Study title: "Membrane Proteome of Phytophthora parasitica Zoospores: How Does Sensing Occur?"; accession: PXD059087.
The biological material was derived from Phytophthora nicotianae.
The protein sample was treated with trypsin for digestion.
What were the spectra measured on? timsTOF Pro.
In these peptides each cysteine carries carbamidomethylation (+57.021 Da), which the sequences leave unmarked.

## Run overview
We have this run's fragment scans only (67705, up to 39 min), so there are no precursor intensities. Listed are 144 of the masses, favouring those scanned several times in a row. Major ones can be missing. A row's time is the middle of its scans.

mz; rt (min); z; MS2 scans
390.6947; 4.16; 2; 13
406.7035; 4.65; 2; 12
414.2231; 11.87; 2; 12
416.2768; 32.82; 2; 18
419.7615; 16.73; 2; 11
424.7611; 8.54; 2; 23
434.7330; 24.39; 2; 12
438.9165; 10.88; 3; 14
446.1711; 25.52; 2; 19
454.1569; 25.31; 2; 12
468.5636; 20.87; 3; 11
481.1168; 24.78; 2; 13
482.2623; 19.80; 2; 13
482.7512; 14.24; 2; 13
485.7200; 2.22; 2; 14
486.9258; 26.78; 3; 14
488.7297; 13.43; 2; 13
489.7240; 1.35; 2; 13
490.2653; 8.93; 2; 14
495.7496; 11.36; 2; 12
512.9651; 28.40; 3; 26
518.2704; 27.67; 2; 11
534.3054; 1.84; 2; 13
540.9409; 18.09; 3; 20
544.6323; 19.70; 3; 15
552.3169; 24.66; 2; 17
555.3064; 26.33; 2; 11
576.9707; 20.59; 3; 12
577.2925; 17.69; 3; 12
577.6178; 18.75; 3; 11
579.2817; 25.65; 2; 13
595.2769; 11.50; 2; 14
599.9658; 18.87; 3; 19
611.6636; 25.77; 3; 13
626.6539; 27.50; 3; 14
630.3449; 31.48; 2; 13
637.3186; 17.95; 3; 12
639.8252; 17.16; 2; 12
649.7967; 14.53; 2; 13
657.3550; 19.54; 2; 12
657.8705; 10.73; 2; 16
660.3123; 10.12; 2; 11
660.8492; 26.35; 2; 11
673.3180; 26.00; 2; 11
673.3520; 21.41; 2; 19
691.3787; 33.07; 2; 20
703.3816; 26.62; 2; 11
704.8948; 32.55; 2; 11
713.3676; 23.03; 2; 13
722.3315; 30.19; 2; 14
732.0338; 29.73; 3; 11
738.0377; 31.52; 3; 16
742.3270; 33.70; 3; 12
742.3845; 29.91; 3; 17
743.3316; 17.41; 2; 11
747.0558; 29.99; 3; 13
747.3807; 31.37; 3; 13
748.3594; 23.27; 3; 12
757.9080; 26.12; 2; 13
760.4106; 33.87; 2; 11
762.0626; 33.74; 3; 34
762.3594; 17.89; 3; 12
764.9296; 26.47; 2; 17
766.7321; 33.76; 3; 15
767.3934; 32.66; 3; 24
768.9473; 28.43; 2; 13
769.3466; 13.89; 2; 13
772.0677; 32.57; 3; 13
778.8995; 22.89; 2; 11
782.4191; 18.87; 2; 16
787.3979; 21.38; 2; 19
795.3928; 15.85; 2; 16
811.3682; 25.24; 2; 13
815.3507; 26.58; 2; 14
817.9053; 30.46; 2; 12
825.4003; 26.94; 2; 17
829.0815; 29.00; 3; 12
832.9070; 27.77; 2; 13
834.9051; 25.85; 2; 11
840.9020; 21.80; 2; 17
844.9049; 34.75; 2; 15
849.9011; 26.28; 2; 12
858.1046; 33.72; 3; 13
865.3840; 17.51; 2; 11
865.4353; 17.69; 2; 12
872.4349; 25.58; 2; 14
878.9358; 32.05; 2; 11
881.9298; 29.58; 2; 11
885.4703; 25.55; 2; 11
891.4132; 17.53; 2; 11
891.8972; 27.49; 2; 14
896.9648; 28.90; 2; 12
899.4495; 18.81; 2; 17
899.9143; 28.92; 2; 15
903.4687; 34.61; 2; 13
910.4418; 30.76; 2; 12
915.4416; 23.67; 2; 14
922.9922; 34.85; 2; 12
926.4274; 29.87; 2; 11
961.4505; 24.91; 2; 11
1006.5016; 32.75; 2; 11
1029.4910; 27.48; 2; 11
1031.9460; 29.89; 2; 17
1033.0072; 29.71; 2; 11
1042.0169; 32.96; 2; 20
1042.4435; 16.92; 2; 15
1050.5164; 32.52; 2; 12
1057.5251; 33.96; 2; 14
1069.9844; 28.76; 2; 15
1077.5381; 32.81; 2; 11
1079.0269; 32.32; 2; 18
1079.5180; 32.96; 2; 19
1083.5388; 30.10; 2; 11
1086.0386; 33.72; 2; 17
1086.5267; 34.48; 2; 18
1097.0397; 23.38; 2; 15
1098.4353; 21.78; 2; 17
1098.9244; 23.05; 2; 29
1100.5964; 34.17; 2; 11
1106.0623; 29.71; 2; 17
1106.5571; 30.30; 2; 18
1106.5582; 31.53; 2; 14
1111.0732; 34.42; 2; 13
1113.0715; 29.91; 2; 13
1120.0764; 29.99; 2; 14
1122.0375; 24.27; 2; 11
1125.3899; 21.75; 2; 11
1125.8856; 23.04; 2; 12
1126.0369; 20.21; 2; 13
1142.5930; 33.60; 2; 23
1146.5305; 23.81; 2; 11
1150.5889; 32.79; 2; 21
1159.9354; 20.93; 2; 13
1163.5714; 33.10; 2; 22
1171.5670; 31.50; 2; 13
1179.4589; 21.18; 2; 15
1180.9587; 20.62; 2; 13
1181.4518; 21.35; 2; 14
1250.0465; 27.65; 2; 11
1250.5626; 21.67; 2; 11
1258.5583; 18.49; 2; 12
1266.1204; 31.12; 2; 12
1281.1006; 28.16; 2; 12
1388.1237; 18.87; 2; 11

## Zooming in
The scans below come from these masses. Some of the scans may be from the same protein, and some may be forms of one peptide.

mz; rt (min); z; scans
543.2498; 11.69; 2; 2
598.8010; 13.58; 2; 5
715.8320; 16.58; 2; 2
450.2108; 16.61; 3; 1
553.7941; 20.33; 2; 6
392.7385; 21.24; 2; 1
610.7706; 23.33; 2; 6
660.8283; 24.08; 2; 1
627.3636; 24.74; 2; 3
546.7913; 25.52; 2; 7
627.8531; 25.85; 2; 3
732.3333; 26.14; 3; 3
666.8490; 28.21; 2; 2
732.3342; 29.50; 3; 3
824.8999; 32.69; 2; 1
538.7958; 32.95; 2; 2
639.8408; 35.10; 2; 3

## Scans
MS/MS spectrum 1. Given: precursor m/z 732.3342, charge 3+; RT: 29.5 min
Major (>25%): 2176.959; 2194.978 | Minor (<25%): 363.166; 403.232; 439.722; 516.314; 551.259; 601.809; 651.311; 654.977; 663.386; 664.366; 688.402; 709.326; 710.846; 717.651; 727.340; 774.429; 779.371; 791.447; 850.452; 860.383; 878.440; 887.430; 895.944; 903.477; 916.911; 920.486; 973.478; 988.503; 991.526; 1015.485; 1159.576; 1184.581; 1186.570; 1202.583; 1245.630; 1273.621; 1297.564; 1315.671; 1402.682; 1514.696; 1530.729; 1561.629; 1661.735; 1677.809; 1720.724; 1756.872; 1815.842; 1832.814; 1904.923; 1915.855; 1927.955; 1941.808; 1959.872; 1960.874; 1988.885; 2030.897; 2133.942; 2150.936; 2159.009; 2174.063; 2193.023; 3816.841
Best hit: no peptide assigned

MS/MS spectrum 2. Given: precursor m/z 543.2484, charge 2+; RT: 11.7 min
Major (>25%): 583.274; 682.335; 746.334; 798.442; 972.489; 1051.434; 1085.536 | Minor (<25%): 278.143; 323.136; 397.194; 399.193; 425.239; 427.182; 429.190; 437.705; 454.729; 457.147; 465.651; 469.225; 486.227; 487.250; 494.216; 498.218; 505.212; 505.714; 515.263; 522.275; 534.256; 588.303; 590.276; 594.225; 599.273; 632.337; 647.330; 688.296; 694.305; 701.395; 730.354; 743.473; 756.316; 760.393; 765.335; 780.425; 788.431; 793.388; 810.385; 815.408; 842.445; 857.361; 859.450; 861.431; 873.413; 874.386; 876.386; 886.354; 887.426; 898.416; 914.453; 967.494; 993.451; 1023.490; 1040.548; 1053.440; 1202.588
Best hit: NPQYNFM[+15.9949]R (confidence 99%)
From: ABC transporter domain-containing protein (L917_07224, W2LDZ2)
Labelled peaks: 323.136: b3-NH3, 429.190: y6-NH3 2+, 437.705: y6 2+, 469.225: y3, 486.227: y7 2+, 583.274: y4, 599.273: b5-H2O, 682.335: y5-CH4SO, 746.334: y5, 857.361: y6-NH3, 874.386: y6

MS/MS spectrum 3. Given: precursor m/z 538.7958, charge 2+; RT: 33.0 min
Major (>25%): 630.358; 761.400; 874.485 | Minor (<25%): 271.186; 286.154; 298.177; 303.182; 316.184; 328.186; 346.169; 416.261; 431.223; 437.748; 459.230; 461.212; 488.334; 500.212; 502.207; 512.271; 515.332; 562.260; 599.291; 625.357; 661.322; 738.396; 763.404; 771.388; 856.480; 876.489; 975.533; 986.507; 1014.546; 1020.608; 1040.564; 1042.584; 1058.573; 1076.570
Best hit: TTLMDVIAGR (confidence 99%)
From: ABC transporter domain-containing protein (L917_07224, W2LDZ2)
Labelled peaks: 286.154: y3-NH3, 298.177: b3-H2O, 303.182: y3, 316.184: b3, 328.186: internal DVI, 416.261: y4, 437.748: y8 2+, 459.230: internal LMDV, 515.332: y5, 562.260: b5, 630.358: y6, 661.322: b6, 761.400: y7, 856.480: y8-H2O, 874.485: y8, 975.533: y9

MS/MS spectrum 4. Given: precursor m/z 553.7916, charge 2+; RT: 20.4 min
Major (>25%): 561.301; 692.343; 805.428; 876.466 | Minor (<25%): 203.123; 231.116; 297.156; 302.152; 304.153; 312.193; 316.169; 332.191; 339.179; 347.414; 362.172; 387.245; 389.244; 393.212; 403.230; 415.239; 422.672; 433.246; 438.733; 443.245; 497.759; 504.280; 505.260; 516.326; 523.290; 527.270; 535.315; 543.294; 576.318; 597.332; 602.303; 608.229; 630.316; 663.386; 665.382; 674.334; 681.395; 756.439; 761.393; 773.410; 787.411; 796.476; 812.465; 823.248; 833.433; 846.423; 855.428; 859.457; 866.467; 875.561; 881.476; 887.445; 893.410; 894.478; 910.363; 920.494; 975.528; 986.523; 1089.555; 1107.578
Best hit: MVALMGATGAGK (confidence 99%)
From: ABC transporter domain-containing protein (L917_07224, W2LDZ2)
Labelled peaks: 203.123: a2, 231.116: b2, 302.152: b3, 316.169: internal ALM, 332.191: y4, 387.245: a4, 415.239: b4, 433.246: y5, 438.733: y10 2+, 504.280: y6, 543.294: y7-H2O, 561.301: y7, 674.334: b7, 692.343: y8, 787.411: y9-H2O, 805.428: y9, 876.466: y10, 975.528: y11

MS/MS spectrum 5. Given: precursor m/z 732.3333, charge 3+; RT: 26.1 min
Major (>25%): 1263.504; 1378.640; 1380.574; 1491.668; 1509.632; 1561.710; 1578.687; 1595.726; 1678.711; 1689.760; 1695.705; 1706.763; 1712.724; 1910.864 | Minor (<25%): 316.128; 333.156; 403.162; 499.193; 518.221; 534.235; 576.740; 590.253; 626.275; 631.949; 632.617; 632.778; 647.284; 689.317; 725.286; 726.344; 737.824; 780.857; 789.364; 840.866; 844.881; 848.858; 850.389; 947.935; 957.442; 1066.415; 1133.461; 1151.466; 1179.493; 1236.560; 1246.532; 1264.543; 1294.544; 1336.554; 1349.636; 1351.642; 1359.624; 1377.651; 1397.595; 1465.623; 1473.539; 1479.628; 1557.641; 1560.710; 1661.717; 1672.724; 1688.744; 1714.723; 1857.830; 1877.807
Best hit: no reliable match

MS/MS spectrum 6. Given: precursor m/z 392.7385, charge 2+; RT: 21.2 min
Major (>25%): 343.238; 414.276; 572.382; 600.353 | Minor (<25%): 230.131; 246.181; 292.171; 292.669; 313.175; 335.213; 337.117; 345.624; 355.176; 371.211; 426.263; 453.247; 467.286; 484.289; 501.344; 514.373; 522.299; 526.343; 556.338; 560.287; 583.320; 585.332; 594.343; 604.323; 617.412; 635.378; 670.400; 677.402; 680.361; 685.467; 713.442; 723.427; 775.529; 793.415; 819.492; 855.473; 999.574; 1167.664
Best hit: ALWAPVK (confidence 98%)
From: CS domain-containing protein (L916_04620, W2JFK6)
Labelled peaks: 246.181: y2, 292.171: y5-NH3 2+, 343.238: y3, 371.211: b3, 414.276: y4, 600.353: y5, 713.442: y6

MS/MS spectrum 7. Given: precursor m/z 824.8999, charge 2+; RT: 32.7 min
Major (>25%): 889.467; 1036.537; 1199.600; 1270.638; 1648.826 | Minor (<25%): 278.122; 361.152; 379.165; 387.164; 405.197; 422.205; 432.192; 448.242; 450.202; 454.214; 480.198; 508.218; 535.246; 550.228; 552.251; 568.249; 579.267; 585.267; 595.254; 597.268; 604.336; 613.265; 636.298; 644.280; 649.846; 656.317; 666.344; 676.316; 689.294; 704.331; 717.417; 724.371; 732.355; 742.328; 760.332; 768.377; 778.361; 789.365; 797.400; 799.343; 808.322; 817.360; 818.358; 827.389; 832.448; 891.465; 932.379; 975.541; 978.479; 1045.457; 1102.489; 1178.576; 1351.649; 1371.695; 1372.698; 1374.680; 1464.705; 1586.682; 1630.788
Best hit: GGYTAYFGDLGVDSVK (confidence 99%)
From: ABC transporter domain-containing protein (L917_07224, W2LDZ2)
Labelled peaks: 361.152: b4-H2O, 379.165: b4, 422.205: a5, 432.192: b5-H2O, 448.242: y4, 450.202: b5, 585.267: a6, 595.254: b6-H2O, 604.336: y6, 613.265: b6, 717.417: y7, 742.328: b7-H2O, 760.332: b7, 789.365: a8, 799.343: b8-H2O, 817.360: b8, 832.448: y8, 889.467: y9, 932.379: b9, 1036.537: y10, 1045.457: b10, 1102.489: b11, 1199.600: y11, 1270.638: y12, 1371.695: y13, 1372.698: y13 iso1

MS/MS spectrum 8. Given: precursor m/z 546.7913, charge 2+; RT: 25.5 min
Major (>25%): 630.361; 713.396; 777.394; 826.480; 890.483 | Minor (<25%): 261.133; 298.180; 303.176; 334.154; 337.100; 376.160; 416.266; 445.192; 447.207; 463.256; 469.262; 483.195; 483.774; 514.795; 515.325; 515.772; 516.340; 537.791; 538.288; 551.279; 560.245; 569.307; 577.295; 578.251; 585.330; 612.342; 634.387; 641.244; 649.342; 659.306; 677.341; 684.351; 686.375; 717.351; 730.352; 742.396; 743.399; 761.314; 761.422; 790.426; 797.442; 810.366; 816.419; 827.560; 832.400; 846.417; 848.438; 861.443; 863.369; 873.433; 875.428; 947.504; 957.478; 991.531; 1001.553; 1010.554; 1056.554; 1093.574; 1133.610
Compared with scan 3, this peptide measures about 15.99 Da heavier. Recurring here: scan 3's y3, y4, y5 and y6. Moved by the same mass: that scan's b5 to 578.251, y7 to 777.394, y8 to 890.483, y9 to 991.531.
Best hit: TTLM[+15.9949]DVIAGR (confidence 99%)
From: ABC transporter domain-containing protein (L917_07224, W2LDZ2)
Labelled peaks: 298.180: b3-H2O, 303.176: y3, 416.266: y4, 514.795: prec-CH4SO 2+, 515.325: y5, 537.791: prec-H2O 2+, 560.245: b5-H2O, 578.251: b5, 612.342: y6-H2O, 630.361: y6, 659.306: b6-H2O, 713.396: y7-CH4SO, 777.394: y7, 797.442: b8-CH4SO, 826.480: y8-CH4SO, 861.443: b8, 890.483: y8, 991.531: y9

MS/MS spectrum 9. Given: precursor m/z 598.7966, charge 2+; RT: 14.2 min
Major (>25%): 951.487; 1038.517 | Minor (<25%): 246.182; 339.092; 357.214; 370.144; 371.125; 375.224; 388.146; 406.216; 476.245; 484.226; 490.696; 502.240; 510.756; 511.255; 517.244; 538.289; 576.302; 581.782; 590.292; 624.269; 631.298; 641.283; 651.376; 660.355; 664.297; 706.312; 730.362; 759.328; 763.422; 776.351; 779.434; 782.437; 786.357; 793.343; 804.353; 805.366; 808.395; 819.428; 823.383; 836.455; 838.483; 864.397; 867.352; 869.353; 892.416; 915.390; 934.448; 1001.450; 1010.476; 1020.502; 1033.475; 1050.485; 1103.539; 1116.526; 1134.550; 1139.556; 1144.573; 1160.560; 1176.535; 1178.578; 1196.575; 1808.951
Best hit: GTSN[+0.9840]GQLYEVK (confidence 99%)
From: CS domain-containing protein (L916_04620, W2JFK6)
Labelled peaks: 246.182: y2, 357.214: y3-H2O, 375.224: y3, 388.146: internal SN[+0.9840]GQ, 476.245: y8 2+, 510.756: y9-H2O 2+, 538.289: y4, 651.376: y5, 779.434: y6, 804.353: b8-H2O, 819.428: y7-NH3, 836.455: y7, 934.448: y8-NH3, 951.487: y8, 1020.502: y9-H2O, 1038.517: y9, 1050.485: b10, 1139.556: y10

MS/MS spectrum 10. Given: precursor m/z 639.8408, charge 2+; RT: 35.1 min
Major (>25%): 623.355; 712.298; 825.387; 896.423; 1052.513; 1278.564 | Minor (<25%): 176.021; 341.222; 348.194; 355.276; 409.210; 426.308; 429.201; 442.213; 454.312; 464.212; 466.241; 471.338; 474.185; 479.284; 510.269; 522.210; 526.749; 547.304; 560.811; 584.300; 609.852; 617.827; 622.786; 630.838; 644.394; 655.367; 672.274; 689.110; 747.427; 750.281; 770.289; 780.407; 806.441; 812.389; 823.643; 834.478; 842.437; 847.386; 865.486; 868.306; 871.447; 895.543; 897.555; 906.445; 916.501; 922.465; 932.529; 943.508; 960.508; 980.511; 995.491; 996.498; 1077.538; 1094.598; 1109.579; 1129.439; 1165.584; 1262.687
Best hit: no peptide assigned

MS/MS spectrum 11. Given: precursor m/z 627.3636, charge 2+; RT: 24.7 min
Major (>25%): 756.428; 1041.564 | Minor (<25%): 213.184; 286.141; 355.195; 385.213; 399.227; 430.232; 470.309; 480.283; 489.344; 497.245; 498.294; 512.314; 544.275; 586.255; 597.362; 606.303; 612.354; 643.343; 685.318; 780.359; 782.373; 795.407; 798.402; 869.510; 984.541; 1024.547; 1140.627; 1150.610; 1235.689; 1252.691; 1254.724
Best hit: IVGDIIVNGEPK (confidence 99%)
From: ABC transporter domain-containing protein (L917_07224, W2LDZ2)
Labelled peaks: 286.141: internal GDI, 355.195: y3-H2O, 385.213: b4, 399.227: internal GDII, 430.232: y4, 480.283: b5-H2O, 498.294: b5, 544.275: y5, 643.343: y6, 756.428: y7, 869.510: y8, 984.541: y9, 1041.564: y10, 1140.627: y11

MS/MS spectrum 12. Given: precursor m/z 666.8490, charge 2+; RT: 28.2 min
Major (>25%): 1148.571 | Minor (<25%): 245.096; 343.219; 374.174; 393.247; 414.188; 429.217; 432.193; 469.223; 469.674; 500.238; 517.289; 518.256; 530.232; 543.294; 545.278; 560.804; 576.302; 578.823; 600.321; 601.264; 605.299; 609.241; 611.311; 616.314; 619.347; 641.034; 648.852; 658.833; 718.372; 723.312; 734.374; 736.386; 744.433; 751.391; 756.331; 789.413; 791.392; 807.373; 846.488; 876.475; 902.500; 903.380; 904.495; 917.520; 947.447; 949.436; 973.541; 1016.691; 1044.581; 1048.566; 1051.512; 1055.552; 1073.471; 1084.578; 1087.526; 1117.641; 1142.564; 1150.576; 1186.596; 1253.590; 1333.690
Best hit: LAPM[+15.9949]LGDPEFVK (confidence 99%)
From: Hsp70-Hsp90 organising protein (AM587_10010388, A0A0W8CI09)
Labelled peaks: 245.096: internal PM[+15.9949], 374.174: internal PEF, 393.247: y3, 429.217: b4, 530.232: internal PM[+15.9949]LGD, 619.347: y5, 734.374: y6, 791.392: y7, 904.495: y8, 1051.512: y9, 1084.578: y10-CH4SO, 1087.526: b10, 1148.571: y10, 1186.596: b11

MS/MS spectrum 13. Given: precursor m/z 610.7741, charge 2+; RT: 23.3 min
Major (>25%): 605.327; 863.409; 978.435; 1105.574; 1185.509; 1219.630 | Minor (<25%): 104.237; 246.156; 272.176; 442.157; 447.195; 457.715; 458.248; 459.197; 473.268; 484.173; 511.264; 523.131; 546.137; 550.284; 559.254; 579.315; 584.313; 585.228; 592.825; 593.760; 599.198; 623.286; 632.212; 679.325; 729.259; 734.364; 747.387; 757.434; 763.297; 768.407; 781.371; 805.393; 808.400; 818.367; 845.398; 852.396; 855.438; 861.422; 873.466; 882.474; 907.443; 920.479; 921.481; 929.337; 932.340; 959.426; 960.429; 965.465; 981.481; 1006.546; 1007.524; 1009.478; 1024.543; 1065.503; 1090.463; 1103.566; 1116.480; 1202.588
Best hit: NQDEEFWPR (confidence 99%)
From: CS domain-containing protein (L916_04620, W2JFK6)
Labelled peaks: 272.176: y2, 458.248: y3, 599.198: b5-NH3, 605.327: y4, 734.364: y5, 763.297: b6, 845.398: y6-H2O, 863.409: y6, 932.340: b7-NH3, 960.429: y7-H2O, 978.435: y7

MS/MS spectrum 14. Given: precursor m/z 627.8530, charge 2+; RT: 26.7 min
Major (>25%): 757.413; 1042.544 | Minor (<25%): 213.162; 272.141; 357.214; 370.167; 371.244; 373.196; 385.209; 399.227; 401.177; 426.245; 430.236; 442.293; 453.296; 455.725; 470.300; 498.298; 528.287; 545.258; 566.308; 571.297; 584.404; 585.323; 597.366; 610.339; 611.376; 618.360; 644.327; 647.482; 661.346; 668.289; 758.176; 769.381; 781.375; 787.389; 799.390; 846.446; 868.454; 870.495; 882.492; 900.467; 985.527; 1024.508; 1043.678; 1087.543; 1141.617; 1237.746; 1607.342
Compared with scan 11, the neutral mass is about 0.98 Da heavier. Recurring here: that scan's b4, b5 and y4. Moved by the same mass: scan 11's y5 to 545.258, y6 to 644.327, y7 to 757.413, y8 to 870.495, y9 to 985.527.
Best hit: IVGDIIVN[+0.9840]GEPK (confidence 99%)
From: ABC transporter domain-containing protein (L917_07224, W2LDZ2)
Labelled peaks: 213.162: b2, 357.214: a4, 385.209: b4, 399.227: internal GDII, 430.236: y4, 470.300: a5, 498.298: b5, 545.258: y5, 611.376: b6, 644.327: y6, 757.413: y7, 870.495: y8, 882.492: b9, 985.527: y9, 1042.544: y10, 1141.617: y11

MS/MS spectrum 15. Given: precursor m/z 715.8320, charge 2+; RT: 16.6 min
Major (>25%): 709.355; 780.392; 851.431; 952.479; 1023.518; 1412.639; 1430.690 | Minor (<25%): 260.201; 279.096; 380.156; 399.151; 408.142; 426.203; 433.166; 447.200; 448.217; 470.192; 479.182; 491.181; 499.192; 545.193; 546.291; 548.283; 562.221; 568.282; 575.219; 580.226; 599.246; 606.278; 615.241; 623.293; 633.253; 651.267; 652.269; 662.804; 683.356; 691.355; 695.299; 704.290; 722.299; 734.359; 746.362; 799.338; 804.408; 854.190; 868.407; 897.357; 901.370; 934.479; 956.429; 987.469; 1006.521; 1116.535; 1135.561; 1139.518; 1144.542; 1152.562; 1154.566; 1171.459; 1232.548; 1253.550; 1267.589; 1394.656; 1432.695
Best hit: YDEATAAYNDGLK (confidence 99%)
From: Hsp70-Hsp90 organising protein (AM587_10010388, A0A0W8CI09)
Labelled peaks: 260.201: y2, 279.096: b2, 408.142: b3, 479.182: b4, 546.291: y5, 562.221: b5-H2O, 580.226: b5, 633.253: b6-H2O, 651.267: b6, 704.290: b7-H2O, 709.355: y6, 722.299: b7, 780.392: y7, 851.431: y8, 952.479: y9, 1023.518: y10, 1152.562: y11, 1171.459: b11, 1267.589: y12

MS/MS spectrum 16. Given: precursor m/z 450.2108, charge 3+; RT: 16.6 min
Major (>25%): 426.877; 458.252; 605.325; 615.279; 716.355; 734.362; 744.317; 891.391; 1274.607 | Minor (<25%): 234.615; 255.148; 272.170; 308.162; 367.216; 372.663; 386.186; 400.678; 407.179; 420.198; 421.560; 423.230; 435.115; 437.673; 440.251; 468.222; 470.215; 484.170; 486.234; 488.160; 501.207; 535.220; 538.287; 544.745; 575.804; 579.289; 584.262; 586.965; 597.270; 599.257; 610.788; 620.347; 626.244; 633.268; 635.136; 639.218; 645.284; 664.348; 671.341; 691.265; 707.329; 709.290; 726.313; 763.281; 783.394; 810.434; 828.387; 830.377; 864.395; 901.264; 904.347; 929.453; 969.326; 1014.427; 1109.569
Compared with scan 13, this peptide measures about 128.08 Da heavier. Shared peaks include that scan's y2, y3, y4 and y5. Moved by the same mass: that scan's b6 to 891.391 (b7 here).
Best hit: KNQDEEFWPR (confidence 90%)
From: CS domain-containing protein (L916_04620, W2JFK6)
Labelled peaks: 234.615: b4-H2O 2+, 255.148: y2-NH3, 272.170: y2, 372.663: b6 2+, 458.252: y3, 468.222: b4-H2O, 486.234: b4, 544.745: y8-H2O 2+, 597.270: b5-H2O, 605.325: y4, 615.279: b5, 716.355: y5-H2O, 726.313: b6-H2O, 734.362: y5, 744.317: b6, 891.391: b7

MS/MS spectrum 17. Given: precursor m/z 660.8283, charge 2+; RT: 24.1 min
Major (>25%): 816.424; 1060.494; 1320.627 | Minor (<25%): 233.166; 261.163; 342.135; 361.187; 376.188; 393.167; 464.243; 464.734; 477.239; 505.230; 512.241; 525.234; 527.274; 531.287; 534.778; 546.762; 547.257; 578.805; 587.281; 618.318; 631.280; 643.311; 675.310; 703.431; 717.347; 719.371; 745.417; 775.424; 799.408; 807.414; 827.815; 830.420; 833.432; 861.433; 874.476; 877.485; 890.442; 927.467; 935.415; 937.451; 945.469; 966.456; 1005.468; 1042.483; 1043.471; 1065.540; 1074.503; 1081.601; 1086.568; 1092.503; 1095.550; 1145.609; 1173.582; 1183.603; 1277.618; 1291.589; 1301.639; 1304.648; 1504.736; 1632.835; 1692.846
Best hit: FLDEPTSGLDAR (confidence 99%)
From: ABC transporter domain-containing protein (L917_07224, W2LDZ2)
Labelled peaks: 233.166: a2, 261.163: b2, 361.187: y3, 376.188: b3, 477.239: a4, 505.230: b4, 531.287: y5, 618.318: y6, 719.371: y7, 799.408: y8-NH3, 816.424: y8, 927.467: y9-H2O, 945.469: y9, 1042.483: y10-H2O, 1043.471: y10-NH3, 1060.494: y10, 1173.582: y11

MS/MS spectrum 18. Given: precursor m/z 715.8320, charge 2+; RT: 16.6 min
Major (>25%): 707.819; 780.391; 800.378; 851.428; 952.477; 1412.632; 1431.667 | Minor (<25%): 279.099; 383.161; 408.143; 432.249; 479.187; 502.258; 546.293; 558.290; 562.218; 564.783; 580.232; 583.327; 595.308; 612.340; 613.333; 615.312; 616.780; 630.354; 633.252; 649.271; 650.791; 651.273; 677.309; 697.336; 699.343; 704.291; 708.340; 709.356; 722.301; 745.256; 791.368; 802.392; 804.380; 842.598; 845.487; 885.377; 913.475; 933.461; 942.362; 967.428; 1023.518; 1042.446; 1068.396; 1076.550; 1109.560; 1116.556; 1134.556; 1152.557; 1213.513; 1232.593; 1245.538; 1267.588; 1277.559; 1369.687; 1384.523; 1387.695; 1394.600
The same precursor as scan 15 and at about the same time. Recurring here: scan 15's y5, y6, y7, y8, y9, y10, y11 and y12.
Best hit: YDEATAAYNDGLK (confidence 99%)
From: Hsp70-Hsp90 organising protein (AM587_10010388, A0A0W8CI09)
Labelled peaks: 279.099: b2, 408.143: b3, 432.249: y4, 479.187: b4, 546.293: y5, 562.218: b5-H2O, 580.232: b5, 633.252: b6-H2O, 651.273: b6, 704.291: b7-H2O, 709.356: y6, 722.301: b7, 780.391: y7, 851.428: y8, 885.377: b8, 952.477: y9, 1023.518: y10, 1134.556: y11-H2O, 1152.557: y11, 1267.588: y12

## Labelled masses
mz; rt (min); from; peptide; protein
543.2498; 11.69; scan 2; NPQYNFM[+15.9949]R; ABC transporter domain-containing protein (W2LDZ2)
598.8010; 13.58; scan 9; GTSN[+0.9840]GQLYEVK; CS domain-containing protein (W2JFK6)
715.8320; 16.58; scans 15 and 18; YDEATAAYNDGLK; Hsp70-Hsp90 organising protein (A0A0W8CI09)
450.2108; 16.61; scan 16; KNQDEEFWPR; CS domain-containing protein (W2JFK6)
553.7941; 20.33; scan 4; MVALMGATGAGK; ABC transporter domain-containing protein (W2LDZ2)
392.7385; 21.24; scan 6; ALWAPVK; CS domain-containing protein (W2JFK6)
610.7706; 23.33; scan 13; NQDEEFWPR; CS domain-containing protein (W2JFK6)
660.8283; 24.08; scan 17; FLDEPTSGLDAR; ABC transporter domain-containing protein (W2LDZ2)
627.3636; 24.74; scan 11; IVGDIIVNGEPK; ABC transporter domain-containing protein (W2LDZ2)
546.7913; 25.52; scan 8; TTLM[+15.9949]DVIAGR; ABC transporter domain-containing protein (W2LDZ2)
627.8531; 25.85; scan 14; IVGDIIVN[+0.9840]GEPK; ABC transporter domain-containing protein (W2LDZ2)
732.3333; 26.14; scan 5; not assigned; -
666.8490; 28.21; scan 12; LAPM[+15.9949]LGDPEFVK; Hsp70-Hsp90 organising protein (A0A0W8CI09)
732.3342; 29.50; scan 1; not assigned; -
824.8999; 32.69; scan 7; GGYTAYFGDLGVDSVK; ABC transporter domain-containing protein (W2LDZ2)
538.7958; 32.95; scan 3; TTLMDVIAGR; ABC transporter domain-containing protein (W2LDZ2)
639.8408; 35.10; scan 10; not assigned; -

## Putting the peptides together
- Scans 2, 3, 4, 7, 8, 11, 14 and 17: 6 peptides of ABC transporter domain-containing protein (L917_07224, W2LDZ2). These scans cover residues 792-813, 819-830, 921-932, 975-990 and 1089-1096 of its 1131 residues.
- Scans 6, 9, 13 and 16: 4 peptides of CS domain-containing protein (L916_04620, W2JFK6). These scans cover residues 6-12, 45-55 and 85-94 of its 170 residues.
- Scans 12, 15 and 18: 2 peptides of Hsp70-Hsp90 organising protein (AM587_10010388, A0A0W8CI09). These scans cover residues 348-360 and 407-418 of its 821 residues.